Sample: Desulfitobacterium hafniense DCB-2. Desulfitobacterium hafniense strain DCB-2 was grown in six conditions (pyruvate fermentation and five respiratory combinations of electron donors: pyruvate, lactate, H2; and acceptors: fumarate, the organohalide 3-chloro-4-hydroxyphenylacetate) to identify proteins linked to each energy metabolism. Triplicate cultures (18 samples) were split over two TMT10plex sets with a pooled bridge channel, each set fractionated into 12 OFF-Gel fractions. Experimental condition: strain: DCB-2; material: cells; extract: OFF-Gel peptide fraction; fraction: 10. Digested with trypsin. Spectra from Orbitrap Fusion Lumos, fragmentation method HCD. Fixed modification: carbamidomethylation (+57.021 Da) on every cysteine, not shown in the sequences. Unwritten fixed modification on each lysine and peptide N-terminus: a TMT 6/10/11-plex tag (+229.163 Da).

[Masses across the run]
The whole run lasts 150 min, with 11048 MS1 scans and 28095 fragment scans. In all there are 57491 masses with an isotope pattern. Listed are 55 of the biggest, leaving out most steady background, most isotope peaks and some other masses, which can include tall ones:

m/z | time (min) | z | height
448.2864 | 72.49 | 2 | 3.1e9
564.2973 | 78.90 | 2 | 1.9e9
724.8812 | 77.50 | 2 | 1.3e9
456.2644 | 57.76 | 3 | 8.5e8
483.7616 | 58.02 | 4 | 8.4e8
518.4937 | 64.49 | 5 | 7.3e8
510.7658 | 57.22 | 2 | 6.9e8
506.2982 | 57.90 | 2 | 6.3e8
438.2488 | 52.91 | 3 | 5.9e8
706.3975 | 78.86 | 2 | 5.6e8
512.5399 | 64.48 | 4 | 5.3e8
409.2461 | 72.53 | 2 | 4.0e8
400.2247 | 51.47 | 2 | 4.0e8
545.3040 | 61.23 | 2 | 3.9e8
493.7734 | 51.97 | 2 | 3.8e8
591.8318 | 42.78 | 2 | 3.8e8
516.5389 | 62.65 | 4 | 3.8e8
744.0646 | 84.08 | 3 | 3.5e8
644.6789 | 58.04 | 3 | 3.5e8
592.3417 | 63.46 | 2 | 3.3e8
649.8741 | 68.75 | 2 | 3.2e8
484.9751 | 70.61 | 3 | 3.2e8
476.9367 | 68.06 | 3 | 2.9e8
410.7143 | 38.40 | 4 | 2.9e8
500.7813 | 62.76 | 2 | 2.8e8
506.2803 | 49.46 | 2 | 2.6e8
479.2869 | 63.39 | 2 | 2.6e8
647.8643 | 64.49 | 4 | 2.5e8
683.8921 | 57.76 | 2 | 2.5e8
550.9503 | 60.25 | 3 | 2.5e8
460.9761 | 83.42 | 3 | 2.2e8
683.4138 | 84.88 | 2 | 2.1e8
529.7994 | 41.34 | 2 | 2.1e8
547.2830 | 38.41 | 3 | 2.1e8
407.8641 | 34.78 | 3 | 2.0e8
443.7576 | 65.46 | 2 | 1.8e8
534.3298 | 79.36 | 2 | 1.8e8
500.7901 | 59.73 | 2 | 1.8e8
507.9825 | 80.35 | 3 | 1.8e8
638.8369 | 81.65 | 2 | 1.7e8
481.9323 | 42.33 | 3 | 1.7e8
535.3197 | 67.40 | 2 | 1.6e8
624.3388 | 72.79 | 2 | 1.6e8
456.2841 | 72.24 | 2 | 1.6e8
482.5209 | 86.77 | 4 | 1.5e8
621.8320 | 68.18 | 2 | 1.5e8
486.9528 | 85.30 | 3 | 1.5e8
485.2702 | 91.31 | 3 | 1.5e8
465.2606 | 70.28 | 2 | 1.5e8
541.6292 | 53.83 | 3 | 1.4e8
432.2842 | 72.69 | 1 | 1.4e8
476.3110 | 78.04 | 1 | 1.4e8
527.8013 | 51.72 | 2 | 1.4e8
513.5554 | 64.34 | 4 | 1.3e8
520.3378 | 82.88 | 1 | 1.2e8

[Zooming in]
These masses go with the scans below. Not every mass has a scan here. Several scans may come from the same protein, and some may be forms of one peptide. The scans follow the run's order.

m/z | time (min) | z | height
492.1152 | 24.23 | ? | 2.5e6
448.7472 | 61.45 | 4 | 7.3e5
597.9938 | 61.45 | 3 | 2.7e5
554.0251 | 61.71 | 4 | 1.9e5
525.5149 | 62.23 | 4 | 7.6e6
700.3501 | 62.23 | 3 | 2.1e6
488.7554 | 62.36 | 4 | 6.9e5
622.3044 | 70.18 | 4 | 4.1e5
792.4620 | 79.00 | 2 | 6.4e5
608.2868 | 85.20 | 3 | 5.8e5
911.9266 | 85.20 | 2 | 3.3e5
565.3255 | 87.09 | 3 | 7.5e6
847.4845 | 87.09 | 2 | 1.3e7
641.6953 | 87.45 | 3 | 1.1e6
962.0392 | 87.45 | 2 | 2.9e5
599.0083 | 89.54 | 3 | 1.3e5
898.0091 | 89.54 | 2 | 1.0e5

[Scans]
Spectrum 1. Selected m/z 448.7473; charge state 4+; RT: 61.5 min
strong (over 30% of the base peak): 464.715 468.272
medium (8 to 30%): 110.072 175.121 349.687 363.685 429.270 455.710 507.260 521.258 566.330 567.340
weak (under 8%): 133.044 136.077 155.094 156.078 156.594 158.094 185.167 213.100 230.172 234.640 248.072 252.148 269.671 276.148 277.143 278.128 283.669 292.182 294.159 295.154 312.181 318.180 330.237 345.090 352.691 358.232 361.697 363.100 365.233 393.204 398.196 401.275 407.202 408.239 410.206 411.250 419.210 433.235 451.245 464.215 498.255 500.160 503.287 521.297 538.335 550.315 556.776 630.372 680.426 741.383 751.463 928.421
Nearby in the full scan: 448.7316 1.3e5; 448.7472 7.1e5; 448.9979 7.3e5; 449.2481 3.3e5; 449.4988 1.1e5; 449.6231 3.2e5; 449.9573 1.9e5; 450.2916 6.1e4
Suggested sequence: GAAHCSDIAIVGVHR - very strong, 99%
Source protein: Sulfite reductase, dissimilatory-type beta subunit (Dhaf_0253, B8G0Q2)
Peak annotations:
| m/z | ion |
|---|---|
| 464.715 | b7++ |
| 468.272 | y4 |
| 567.340 | y5 |
| 110.072 | imm H |
| 429.270 | b3 |
| 566.330 | b4 |
| 175.121 | y1 |
| 363.685 | b5++ |
| 521.258 | b8++ |
| 455.710 | b7-H2O++ |
| 295.154 | y2-NH3 |
| 283.669 | b4++ |
| 556.776 | b9++ |
| 312.181 | y2 |
| 363.100 | int CSD |
| 407.202 | b6++ |
| 538.335 | a4 |
| 133.044 | imm C(cam) |
| 358.232 | b2 |
| 680.426 | y6 |
| 451.245 | y4-NH3 |
| 928.421 | b7 |
| 401.275 | a3 |
| 345.090 | int CSD-H2O |
| 411.250 | y3 |
| 230.172 | intact tag |
| 294.159 | int GVH |
| 158.094 | y1-NH3 |
| 500.160 | int HCSD |
| 248.072 | int CS |
| 234.640 | y4++ |
| 751.463 | y7 |
| 330.237 | a2 |
| 398.196 | b6-H2O++ |
| 550.315 | y5-NH3 |
| 156.594 | y2++ |

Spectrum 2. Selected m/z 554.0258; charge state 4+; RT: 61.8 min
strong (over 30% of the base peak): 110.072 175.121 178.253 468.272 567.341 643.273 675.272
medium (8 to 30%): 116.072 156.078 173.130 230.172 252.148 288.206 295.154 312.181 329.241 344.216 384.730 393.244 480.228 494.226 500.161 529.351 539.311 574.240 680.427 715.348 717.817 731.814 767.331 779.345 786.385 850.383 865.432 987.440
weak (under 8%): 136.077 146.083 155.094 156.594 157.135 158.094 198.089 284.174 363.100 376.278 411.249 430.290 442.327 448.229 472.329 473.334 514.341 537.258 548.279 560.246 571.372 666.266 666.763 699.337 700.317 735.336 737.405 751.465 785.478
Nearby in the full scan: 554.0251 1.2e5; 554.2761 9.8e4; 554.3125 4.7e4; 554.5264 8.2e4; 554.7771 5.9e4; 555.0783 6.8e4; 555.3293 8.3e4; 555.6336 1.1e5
Against scan 1, the neutral mass is about 421.11 Da heavier. The peaks in common include scan 1's y1, y2, y2++, y3, y4, y5, y6 and y7. Shifted by that mass, divided by the ion's charge: that scan's b2 to 779.345 (b5 here), b3 to 850.383 (b6 here), b4 to 987.440 (b7 here), b4++ to 494.226 (b7++ here), b5++ to 574.240 (b8++ here).
Suggested sequence: NM(ox)CGAAHCSDIAIVGVHR - very strong, 99%
Source protein: Sulfite reductase, dissimilatory-type beta subunit (Dhaf_0253, B8G0Q2)
Peak annotations:
| m/z | ion |
|---|---|
| 675.272 | b10++ |
| 468.272 | y4 |
| 567.341 | y5 |
| 110.072 | imm H |
| 175.121 | y1 |
| 731.814 | b11++ |
| 230.172 | intact tag |
| 767.331 | b12++ |
| 850.383 | b6 |
| 680.427 | y6 |
| 574.240 | b8++ |
| 295.154 | y2-NH3 |
| 786.385 | b6-CH4SO |
| 779.345 | b5 |
| 312.181 | y2 |
| 715.348 | b5-CH4SO |
| 344.216 | b1 |
| 987.440 | b7 |
| 494.226 | b7++ |
| 500.161 | int HCSD |
| 666.763 | b10-NH3++ |
| 363.100 | int CSD |
| 411.249 | y3 |
| 666.266 | b10-H2O++ |
| 158.094 | y1-NH3 |
| 751.465 | y7 |
| 284.174 | y5++ |
| 156.594 | y2++ |

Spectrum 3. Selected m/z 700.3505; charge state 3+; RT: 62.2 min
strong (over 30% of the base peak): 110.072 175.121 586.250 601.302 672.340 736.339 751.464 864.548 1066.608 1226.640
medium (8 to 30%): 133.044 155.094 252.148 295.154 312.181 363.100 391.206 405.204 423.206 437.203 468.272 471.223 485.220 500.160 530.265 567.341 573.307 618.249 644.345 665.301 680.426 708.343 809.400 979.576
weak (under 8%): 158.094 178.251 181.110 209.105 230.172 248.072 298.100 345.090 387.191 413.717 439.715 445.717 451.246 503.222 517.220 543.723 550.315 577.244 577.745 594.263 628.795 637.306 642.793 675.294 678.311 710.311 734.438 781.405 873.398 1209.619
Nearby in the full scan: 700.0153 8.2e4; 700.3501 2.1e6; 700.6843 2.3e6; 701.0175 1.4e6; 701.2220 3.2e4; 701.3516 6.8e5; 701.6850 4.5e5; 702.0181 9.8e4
Against scan 2, this peptide measures about 114.04 Da lighter. The peaks in common include that scan's y1, y2, y4, y5, y6 and y7. Shifted by that mass, divided by the ion's charge: scan 2's b5 to 665.301 (b4 here), b6 to 736.339 (b5 here), b7 to 873.398 (b6 here), b7++ to 437.203 (b6++ here), b8++ to 517.220 (b7++ here).
Suggested sequence: M(ox)CGAAHCSDIAIVGVHR - very strong, 99%
Source protein: Sulfite reductase, dissimilatory-type beta subunit (Dhaf_0253, B8G0Q2)
Peak annotations:
| m/z | ion |
|---|---|
| 110.072 | imm H |
| 672.340 | b5-CH4SO |
| 751.464 | y7 |
| 736.339 | b5 |
| 1066.608 | y10 |
| 601.302 | b4-CH4SO |
| 1226.640 | y11 |
| 864.548 | y8 |
| 175.121 | y1 |
| 567.341 | y5 |
| 680.426 | y6 |
| 618.249 | b9++ |
| 665.301 | b4 |
| 979.576 | y9 |
| 468.272 | y4 |
| 295.154 | y2-NH3 |
| 363.100 | int CSD |
| 809.400 | b6-CH4SO |
| 437.203 | b6++ |
| 312.181 | y2 |
| 530.265 | b3-CH4SO |
| 133.044 | imm C(cam) |
| 708.343 | a5 |
| 500.160 | int HCSD |
| 594.263 | b3 |
| 230.172 | intact tag |
| 451.246 | y4-NH3 |
| 181.110 | int AH-CO |
| 298.100 | int HC |
| 637.306 | a4 |
| 550.315 | y5-NH3 |
| 873.398 | b6 |
| 1209.619 | y11-NH3 |
| 345.090 | int CSD-H2O |
| 517.220 | b7++ |
| 209.105 | int AH |
| 710.311 | b11++ |
| 248.072 | int CS |
| 734.438 | y7-NH3 |
| 158.094 | y1-NH3 |
| 387.191 | int SDIA |

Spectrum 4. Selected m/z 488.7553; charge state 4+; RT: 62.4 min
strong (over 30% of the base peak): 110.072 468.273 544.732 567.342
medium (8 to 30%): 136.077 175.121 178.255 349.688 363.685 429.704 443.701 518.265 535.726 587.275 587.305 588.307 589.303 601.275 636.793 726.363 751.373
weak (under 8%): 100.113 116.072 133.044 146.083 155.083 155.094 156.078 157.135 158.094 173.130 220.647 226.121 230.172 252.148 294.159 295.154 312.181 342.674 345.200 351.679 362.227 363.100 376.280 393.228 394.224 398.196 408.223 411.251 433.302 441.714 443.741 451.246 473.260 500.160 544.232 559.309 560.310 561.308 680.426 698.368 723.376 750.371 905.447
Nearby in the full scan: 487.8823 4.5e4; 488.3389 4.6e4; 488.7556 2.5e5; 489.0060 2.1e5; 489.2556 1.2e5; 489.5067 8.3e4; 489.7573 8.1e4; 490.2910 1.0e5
Relative to scan 1, this peptide measures about 160.03 Da heavier. Recurring here: that scan's y1, y2, y3, y4, y5 and y6. Shifted by that mass, divided by the ion's charge: that scan's b2 to 518.265 (b3 here), b3 to 589.303 (b4 here), b4 to 726.363 (b5 here), b4++ to 363.685 (b5++ here), b5++ to 443.701 (b6++ here).
Suggested sequence: CGAAHCSDIAIVGVHR - very strong, 99%
Source protein: Sulfite reductase, dissimilatory-type beta subunit (Dhaf_0253, B8G0Q2)
Peak annotations:
| m/z | ion |
|---|---|
| 544.732 | b8++ |
| 468.273 | y4 |
| 110.072 | imm H |
| 567.342 | y5 |
| 589.303 | b4 |
| 175.121 | y1 |
| 601.275 | b9++ |
| 726.363 | b5 |
| 636.793 | b10++ |
| 363.685 | b5++ |
| 535.726 | b8-H2O++ |
| 443.701 | b6++ |
| 518.265 | b3 |
| 680.426 | y6 |
| 295.154 | y2-NH3 |
| 230.172 | intact tag |
| 363.100 | int CSD |
| 312.181 | y2 |
| 451.246 | y4-NH3 |
| 294.159 | int GVH |
| 411.251 | y3 |
| 500.160 | int HCSD |
| 158.094 | y1-NH3 |
| 698.368 | a5 |
| 394.224 | y3-NH3 |
| 561.308 | a4 |
| 133.044 | imm C(cam) |
| 393.228 | int VGVH |

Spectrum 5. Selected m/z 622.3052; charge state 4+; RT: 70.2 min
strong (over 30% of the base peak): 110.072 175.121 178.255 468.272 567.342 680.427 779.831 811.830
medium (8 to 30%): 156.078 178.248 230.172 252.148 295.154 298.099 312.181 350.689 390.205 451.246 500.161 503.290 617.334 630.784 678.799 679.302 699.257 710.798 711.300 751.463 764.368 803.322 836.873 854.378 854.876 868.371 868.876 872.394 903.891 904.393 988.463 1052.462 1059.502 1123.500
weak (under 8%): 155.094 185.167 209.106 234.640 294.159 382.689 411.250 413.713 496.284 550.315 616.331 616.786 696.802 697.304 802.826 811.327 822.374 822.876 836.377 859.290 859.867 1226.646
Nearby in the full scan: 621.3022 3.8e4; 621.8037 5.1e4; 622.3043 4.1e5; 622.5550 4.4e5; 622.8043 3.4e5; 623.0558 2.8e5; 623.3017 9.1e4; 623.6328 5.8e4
Relative to scan 2, this peptide measures about 273.12 Da heavier. The peaks in common include scan 2's y1, y2, y3, y4, y5, y6 and y7. Moved by the same mass, divided by the ion's charge: scan 2's b1 to 617.334 (b3 here), b5 to 1052.462 (b7 here), b6 to 1123.500 (b8 here), b7++ to 630.784 (b9++ here), b8++ to 710.798 (b10++ here).
Suggested sequence: CLNM(ox)CGAAHCSDIAIVGVHR - very strong, 99%
Source protein: Sulfite reductase, dissimilatory-type beta subunit (Dhaf_0253, B8G0Q2)
Peak annotations:
| m/z | ion |
|---|---|
| 468.272 | y4 |
| 811.830 | b12++ |
| 567.342 | y5 |
| 110.072 | imm H |
| 175.121 | y1 |
| 680.427 | y6 |
| 904.393 | b14++ isotope |
| 1059.502 | b8-CH4SO |
| 1123.500 | b8 |
| 617.334 | b3 |
| 390.205 | b1 |
| 868.876 | b13++ isotope |
| 500.161 | int HCSD |
| 988.463 | b7-CH4SO |
| 295.154 | y2-NH3 |
| 1052.462 | b7 |
| 903.891 | b14++ |
| 868.371 | b13++ |
| 751.463 | y7 |
| 312.181 | y2 |
| 630.784 | b9++ |
| 803.322 | b12-NH3++ |
| 711.300 | b10++ isotope |
| 230.172 | intact tag |
| 298.099 | int HC |
| 503.290 | b2 |
| 764.368 | b4 |
| 710.798 | b10++ |
| 451.246 | y4-NH3 |
| 802.826 | b12-H2O++ |
| 859.867 | b13-NH3++ |
| 209.106 | int AH |
| 411.250 | y3 |
| 550.315 | y5-NH3 |
| 294.159 | int GVH |
| 234.640 | y4++ |
| 1226.646 | y11 |

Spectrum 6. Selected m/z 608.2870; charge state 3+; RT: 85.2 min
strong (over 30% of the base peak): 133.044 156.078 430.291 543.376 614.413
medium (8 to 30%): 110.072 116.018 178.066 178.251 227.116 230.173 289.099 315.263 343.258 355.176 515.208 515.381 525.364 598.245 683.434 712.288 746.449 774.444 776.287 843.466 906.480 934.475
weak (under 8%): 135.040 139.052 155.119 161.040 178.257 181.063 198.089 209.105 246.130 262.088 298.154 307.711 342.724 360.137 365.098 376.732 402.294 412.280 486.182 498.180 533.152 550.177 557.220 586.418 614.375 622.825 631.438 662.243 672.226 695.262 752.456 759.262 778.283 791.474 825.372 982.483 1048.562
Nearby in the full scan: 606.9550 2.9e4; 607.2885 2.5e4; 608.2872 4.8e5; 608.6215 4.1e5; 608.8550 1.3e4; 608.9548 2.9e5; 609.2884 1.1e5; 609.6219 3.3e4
Suggested sequence: ISLACCLNM(ox)CGAAH - very strong, 99%
Source protein: Sulfite reductase, dissimilatory-type beta subunit (Dhaf_0253, B8G0Q2)
Peak annotations:
| m/z | ion |
|---|---|
| 543.376 | b3 |
| 614.413 | b4 |
| 156.078 | y1 |
| 133.044 | imm C(cam) |
| 430.291 | b2 |
| 227.116 | y2 |
| 774.444 | b5 |
| 110.072 | imm H |
| 343.258 | b1 |
| 355.176 | y4 |
| 746.449 | a5 |
| 515.381 | a3 |
| 906.480 | a6 |
| 515.208 | y5 |
| 230.173 | intact tag |
| 934.475 | b6 |
| 525.364 | b3-H2O |
| 712.288 | y7-CH4SO |
| 315.263 | a1 |
| 776.287 | y7 |
| 598.245 | y6-CH4SO |
| 289.099 | int CGA |
| 262.088 | int NM(ox) |
| 298.154 | y3 |
| 662.243 | y6 |
| 209.105 | y2-H2O |
| 586.418 | a4 |
| 402.294 | a2 |
| 759.262 | y7-NH3 |
| 412.280 | b2-H2O |
| 360.137 | int CGAA |
| 365.098 | int M(ox)CG |
| 825.372 | y8-CH4SO |

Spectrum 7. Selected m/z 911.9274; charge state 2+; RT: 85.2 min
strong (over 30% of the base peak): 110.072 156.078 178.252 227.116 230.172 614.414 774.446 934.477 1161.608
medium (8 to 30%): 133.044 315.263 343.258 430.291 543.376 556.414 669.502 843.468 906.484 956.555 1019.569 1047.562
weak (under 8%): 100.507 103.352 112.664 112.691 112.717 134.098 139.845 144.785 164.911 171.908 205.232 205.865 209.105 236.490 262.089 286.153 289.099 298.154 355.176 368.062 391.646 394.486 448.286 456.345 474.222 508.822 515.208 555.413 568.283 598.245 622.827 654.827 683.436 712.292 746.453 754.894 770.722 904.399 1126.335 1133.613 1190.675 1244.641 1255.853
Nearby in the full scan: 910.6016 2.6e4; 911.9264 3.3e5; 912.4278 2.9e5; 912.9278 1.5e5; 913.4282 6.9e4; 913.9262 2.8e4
The same neutral mass as scan 6, at another charge and at about the same time. The peaks in common include that scan's b4, b5, b6, y1, y2, y3, y4 and y5.
Suggested sequence: ISLACCLNM(ox)CGAAH - very strong, 99%
Source protein: Sulfite reductase, dissimilatory-type beta subunit (Dhaf_0253, B8G0Q2)
Peak annotations:
| m/z | ion |
|---|---|
| 156.078 | y1 |
| 934.477 | b6 |
| 230.172 | intact tag |
| 110.072 | imm H |
| 614.414 | b4 |
| 227.116 | y2 |
| 774.446 | b5 |
| 1161.608 | b8 |
| 343.258 | b1 |
| 1047.562 | b7 |
| 315.263 | a1 |
| 543.376 | b3 |
| 430.291 | b2 |
| 906.484 | a6 |
| 1019.569 | a7 |
| 133.044 | imm C(cam) |
| 1244.641 | b9-CH4SO |
| 209.105 | y2-H2O |
| 515.208 | y5 |
| 598.245 | y6-CH4SO |
| 746.453 | a5 |
| 712.292 | y7-CH4SO |
| 355.176 | y4 |
| 298.154 | y3 |
| 289.099 | int CGA |
| 1133.613 | a8 |
| 262.089 | int NM(ox) |

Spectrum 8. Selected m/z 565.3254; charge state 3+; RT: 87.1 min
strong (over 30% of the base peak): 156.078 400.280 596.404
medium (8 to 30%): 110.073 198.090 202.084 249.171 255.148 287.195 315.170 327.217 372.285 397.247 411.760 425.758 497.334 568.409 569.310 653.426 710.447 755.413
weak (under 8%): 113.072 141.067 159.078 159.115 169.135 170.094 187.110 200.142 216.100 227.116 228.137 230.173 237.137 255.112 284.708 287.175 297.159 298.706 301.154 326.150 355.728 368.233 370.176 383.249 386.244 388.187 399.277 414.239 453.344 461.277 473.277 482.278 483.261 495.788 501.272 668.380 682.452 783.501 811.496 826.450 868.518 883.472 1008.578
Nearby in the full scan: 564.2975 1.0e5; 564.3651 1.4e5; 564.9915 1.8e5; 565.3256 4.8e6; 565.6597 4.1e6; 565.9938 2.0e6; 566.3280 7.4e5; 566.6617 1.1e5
Suggested sequence: GLPVGGTGASVSNIVH - very strong, 99%
Source protein: Sulfite reductase, dissimilatory-type beta subunit (Dhaf_0253, B8G0Q2)
Peak annotations:
| m/z | ion |
|---|---|
| 400.280 | b2 |
| 596.404 | b4 |
| 156.078 | y1 |
| 710.447 | b6 |
| 653.426 | b5 |
| 198.090 | int GGT-H2O |
| 255.148 | y2 |
| 569.310 | y5 |
| 568.409 | a4 |
| 372.285 | a2 |
| 315.170 | int SNI |
| 202.084 | int SN |
| 110.073 | imm H |
| 287.195 | b1 |
| 755.413 | y7 |
| 497.334 | b3 |
| 159.115 | int SV-CO |
| 159.078 | int GT |
| 868.518 | b8 |
| 414.239 | int VSNI |
| 141.067 | int GT-H2O |
| 811.496 | b7 |
| 187.110 | int SV |
| 1008.578 | b10-H2O |
| 216.100 | int GGT |
| 668.380 | y6 |
| 368.233 | y3 |
| 682.452 | a6 |
| 883.472 | y9 |
| 237.137 | y2-H2O |
| 482.278 | y4 |
| 388.187 | int SVSN |
| 783.501 | a7 |
| 301.154 | int VSN |
| 230.173 | intact tag |
| 200.142 | int NI-CO |
| 826.450 | y8 |
| 297.159 | int SNI-H2O |
| 228.137 | int NI |

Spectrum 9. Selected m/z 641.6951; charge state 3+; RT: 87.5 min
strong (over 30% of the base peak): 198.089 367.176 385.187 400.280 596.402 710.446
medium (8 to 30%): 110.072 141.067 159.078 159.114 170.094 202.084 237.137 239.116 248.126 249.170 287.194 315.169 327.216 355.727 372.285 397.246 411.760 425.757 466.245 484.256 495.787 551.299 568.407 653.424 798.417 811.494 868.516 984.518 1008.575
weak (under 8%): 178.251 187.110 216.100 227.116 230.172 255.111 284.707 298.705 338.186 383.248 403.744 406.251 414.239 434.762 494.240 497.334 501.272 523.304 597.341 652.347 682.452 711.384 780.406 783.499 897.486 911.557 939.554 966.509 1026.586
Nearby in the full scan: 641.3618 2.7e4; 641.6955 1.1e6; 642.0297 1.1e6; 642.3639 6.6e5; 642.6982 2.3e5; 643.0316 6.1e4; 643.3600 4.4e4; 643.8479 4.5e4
Relative to scan 8, the neutral mass is about 229.11 Da heavier. Recurring here: scan 8's b1, b2, b3, b4, b5, b6, b7 and b8. Shifted by that mass: that scan's y1 to 385.187 (y3 here), y2 to 484.256 (y4 here), y3 to 597.341 (y5 here), y4 to 711.384 (y6 here), y5 to 798.417 (y7 here).
Suggested sequence: GLPVGGTGASVSNIVHTQ - very strong, 99%
Source protein: Sulfite reductase, dissimilatory-type beta subunit (Dhaf_0253, B8G0Q2)
Peak annotations:
| m/z | ion |
|---|---|
| 400.280 | b2 |
| 596.402 | b4 |
| 385.187 | y3 |
| 198.089 | int GGT-H2O |
| 710.446 | b6 |
| 367.176 | y3-H2O |
| 653.424 | b5 |
| 798.417 | y7 |
| 1008.575 | b10-H2O |
| 110.072 | imm H |
| 868.516 | b8 |
| 237.137 | int VH |
| 239.116 | int HT |
| 568.407 | a4 |
| 372.285 | a2 |
| 315.169 | int SNI |
| 484.256 | y4 |
| 159.114 | int SV-CO |
| 202.084 | int SN |
| 811.494 | b7 |
| 248.126 | y2 |
| 287.194 | b1 |
| 984.518 | y9 |
| 466.245 | y4-H2O |
| 159.078 | int GT |
| 141.067 | int GT-H2O |
| 780.406 | y7-H2O |
| 939.554 | b9 |
| 497.334 | b3 |
| 216.100 | int GGT |
| 783.499 | a7 |
| 414.239 | int VSNI |
| 187.110 | int SV |
| 897.486 | y8 |
| 711.384 | y6 |
| 966.509 | y9-H2O |
| 1026.586 | b10 |
| 338.186 | int VHT |
| 597.341 | y5 |
| 911.557 | a9 |
| 682.452 | a6 |
| 230.172 | intact tag |

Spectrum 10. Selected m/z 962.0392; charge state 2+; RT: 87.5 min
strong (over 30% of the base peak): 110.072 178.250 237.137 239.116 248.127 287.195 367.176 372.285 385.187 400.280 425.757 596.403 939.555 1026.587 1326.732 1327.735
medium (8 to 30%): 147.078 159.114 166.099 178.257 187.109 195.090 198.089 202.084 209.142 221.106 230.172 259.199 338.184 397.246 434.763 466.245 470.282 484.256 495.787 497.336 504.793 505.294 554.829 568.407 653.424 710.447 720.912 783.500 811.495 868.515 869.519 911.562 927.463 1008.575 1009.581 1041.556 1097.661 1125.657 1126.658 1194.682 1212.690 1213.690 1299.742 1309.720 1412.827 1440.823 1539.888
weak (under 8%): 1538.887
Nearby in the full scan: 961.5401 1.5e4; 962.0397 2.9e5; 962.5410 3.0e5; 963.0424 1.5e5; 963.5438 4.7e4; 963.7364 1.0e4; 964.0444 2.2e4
The same neutral mass as scan 9, in a different charge state and at about the same time. Recurring here: that scan's b6, b7, b8, b9, b10, y2, y3 and y4.
Suggested sequence: GLPVGGTGASVSNIVHTQ - very strong, 99%
Source protein: Sulfite reductase, dissimilatory-type beta subunit (Dhaf_0253, B8G0Q2)
Peak annotations:
| m/z | ion |
|---|---|
| 400.280 | b2 |
| 110.072 | imm H |
| 367.176 | y3-H2O |
| 372.285 | a2 |
| 287.195 | b1 |
| 239.116 | int HT |
| 385.187 | y3 |
| 596.403 | b4 |
| 1326.732 | b13 |
| 1026.587 | b10 |
| 237.137 | int VH |
| 939.555 | b9 |
| 248.127 | y2 |
| 811.495 | b7 |
| 1009.581 | b10-H2O isotope |
| 1008.575 | b10-H2O |
| 1126.658 | b11 isotope |
| 230.172 | intact tag |
| 653.424 | b5 |
| 1125.657 | b11 |
| 868.515 | b8 |
| 783.500 | a7 |
| 202.084 | int SN |
| 1213.690 | b12 isotope |
| 466.245 | y4-H2O |
| 484.256 | y4 |
| 710.447 | b6 |
| 1194.682 | b12-H2O |
| 1212.690 | b12 |
| 497.336 | b3 |
| 338.184 | int VHT |
| 568.407 | a4 |
| 911.562 | a9 |
| 187.109 | int SV |
| 259.199 | a1 |
| 221.106 | int HT-H2O |
| 147.078 | y1 |
| 159.114 | int SV-CO |
| 209.142 | int VH-CO |
| 1097.661 | a11 |
| 1538.887 | b15 |

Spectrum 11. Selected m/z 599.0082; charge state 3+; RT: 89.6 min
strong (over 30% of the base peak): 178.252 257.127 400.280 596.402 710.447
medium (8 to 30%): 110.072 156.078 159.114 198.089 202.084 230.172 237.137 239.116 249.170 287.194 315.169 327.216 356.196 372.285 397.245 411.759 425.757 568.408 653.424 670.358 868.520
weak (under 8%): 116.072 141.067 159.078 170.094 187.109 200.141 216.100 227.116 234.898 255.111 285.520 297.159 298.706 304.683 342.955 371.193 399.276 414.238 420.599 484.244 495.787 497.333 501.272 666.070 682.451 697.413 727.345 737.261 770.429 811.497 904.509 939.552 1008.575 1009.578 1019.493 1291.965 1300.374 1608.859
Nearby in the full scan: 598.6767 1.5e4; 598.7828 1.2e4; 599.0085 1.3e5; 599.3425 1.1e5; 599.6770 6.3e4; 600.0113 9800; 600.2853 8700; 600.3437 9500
Compared with scan 8, the neutral mass is about 101.05 Da heavier. Recurring here: scan 8's b1, b2, b3, b4, b5, b6, b7 and b8. Moved by the same mass: that scan's y1 to 257.127 (y2 here), y2 to 356.196 (y3 here), y5 to 670.358 (y6 here).
Suggested sequence: GLPVGGTGASVSNIVHT - very strong, 99%
Source protein: Sulfite reductase, dissimilatory-type beta subunit (Dhaf_0253, B8G0Q2)
Peak annotations:
| m/z | ion |
|---|---|
| 400.280 | b2 |
| 596.402 | b4 |
| 257.127 | y2 |
| 710.447 | b6 |
| 110.072 | imm H |
| 239.116 | y2-H2O |
| 198.089 | int GGT-H2O |
| 653.424 | b5 |
| 159.114 | int SV-CO |
| 315.169 | int SNI |
| 287.194 | b1 |
| 202.084 | int SN |
| 670.358 | y6 |
| 568.408 | a4 |
| 237.137 | int VH |
| 868.520 | b8 |
| 372.285 | a2 |
| 356.196 | y3 |
| 230.172 | intact tag |
| 811.497 | b7 |
| 141.067 | int GT-H2O |
| 159.078 | int GT |
| 497.333 | b3 |
| 1009.578 | b10-H2O isotope |
| 216.100 | int GGT |
| 939.552 | b9 |
| 1008.575 | b10-H2O |
| 682.451 | a6 |
| 414.238 | int VSNI |
| 187.109 | int SV |
| 297.159 | int SNI-H2O |

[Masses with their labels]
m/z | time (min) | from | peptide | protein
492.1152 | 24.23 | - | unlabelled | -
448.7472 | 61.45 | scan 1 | GAAHCSDIAIVGVHR | Sulfite reductase, dissimilatory-type beta subunit (B8G0Q2)
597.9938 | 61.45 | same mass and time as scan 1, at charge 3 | GAAHCSDIAIVGVHR | Sulfite reductase, dissimilatory-type beta subunit (B8G0Q2)
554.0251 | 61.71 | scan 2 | NM(ox)CGAAHCSDIAIVGVHR | Sulfite reductase, dissimilatory-type beta subunit (B8G0Q2)
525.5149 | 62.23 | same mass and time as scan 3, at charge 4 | M(ox)CGAAHCSDIAIVGVHR | Sulfite reductase, dissimilatory-type beta subunit (B8G0Q2)
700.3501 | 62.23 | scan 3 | M(ox)CGAAHCSDIAIVGVHR | Sulfite reductase, dissimilatory-type beta subunit (B8G0Q2)
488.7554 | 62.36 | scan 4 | CGAAHCSDIAIVGVHR | Sulfite reductase, dissimilatory-type beta subunit (B8G0Q2)
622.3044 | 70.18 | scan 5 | CLNM(ox)CGAAHCSDIAIVGVHR | Sulfite reductase, dissimilatory-type beta subunit (B8G0Q2)
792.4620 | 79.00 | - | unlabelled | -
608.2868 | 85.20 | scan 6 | ISLACCLNM(ox)CGAAH | Sulfite reductase, dissimilatory-type beta subunit (B8G0Q2)
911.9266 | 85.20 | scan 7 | ISLACCLNM(ox)CGAAH | Sulfite reductase, dissimilatory-type beta subunit (B8G0Q2)
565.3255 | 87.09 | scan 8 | GLPVGGTGASVSNIVH | Sulfite reductase, dissimilatory-type beta subunit (B8G0Q2)
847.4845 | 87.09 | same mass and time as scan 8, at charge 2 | GLPVGGTGASVSNIVH | Sulfite reductase, dissimilatory-type beta subunit (B8G0Q2)
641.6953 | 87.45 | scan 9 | GLPVGGTGASVSNIVHTQ | Sulfite reductase, dissimilatory-type beta subunit (B8G0Q2)
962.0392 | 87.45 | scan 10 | GLPVGGTGASVSNIVHTQ | Sulfite reductase, dissimilatory-type beta subunit (B8G0Q2)
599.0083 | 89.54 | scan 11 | GLPVGGTGASVSNIVHT | Sulfite reductase, dissimilatory-type beta subunit (B8G0Q2)
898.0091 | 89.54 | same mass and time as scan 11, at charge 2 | GLPVGGTGASVSNIVHT | Sulfite reductase, dissimilatory-type beta subunit (B8G0Q2)

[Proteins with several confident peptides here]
- Scans 1, 2, 3, 4, 5, 6, 7, 8, 9, 10 and 11: 9 peptides of Sulfite reductase, dissimilatory-type beta subunit (Dhaf_0253, B8G0Q2). These scans cover residues 107-124 and 162-186 of its 352 residues.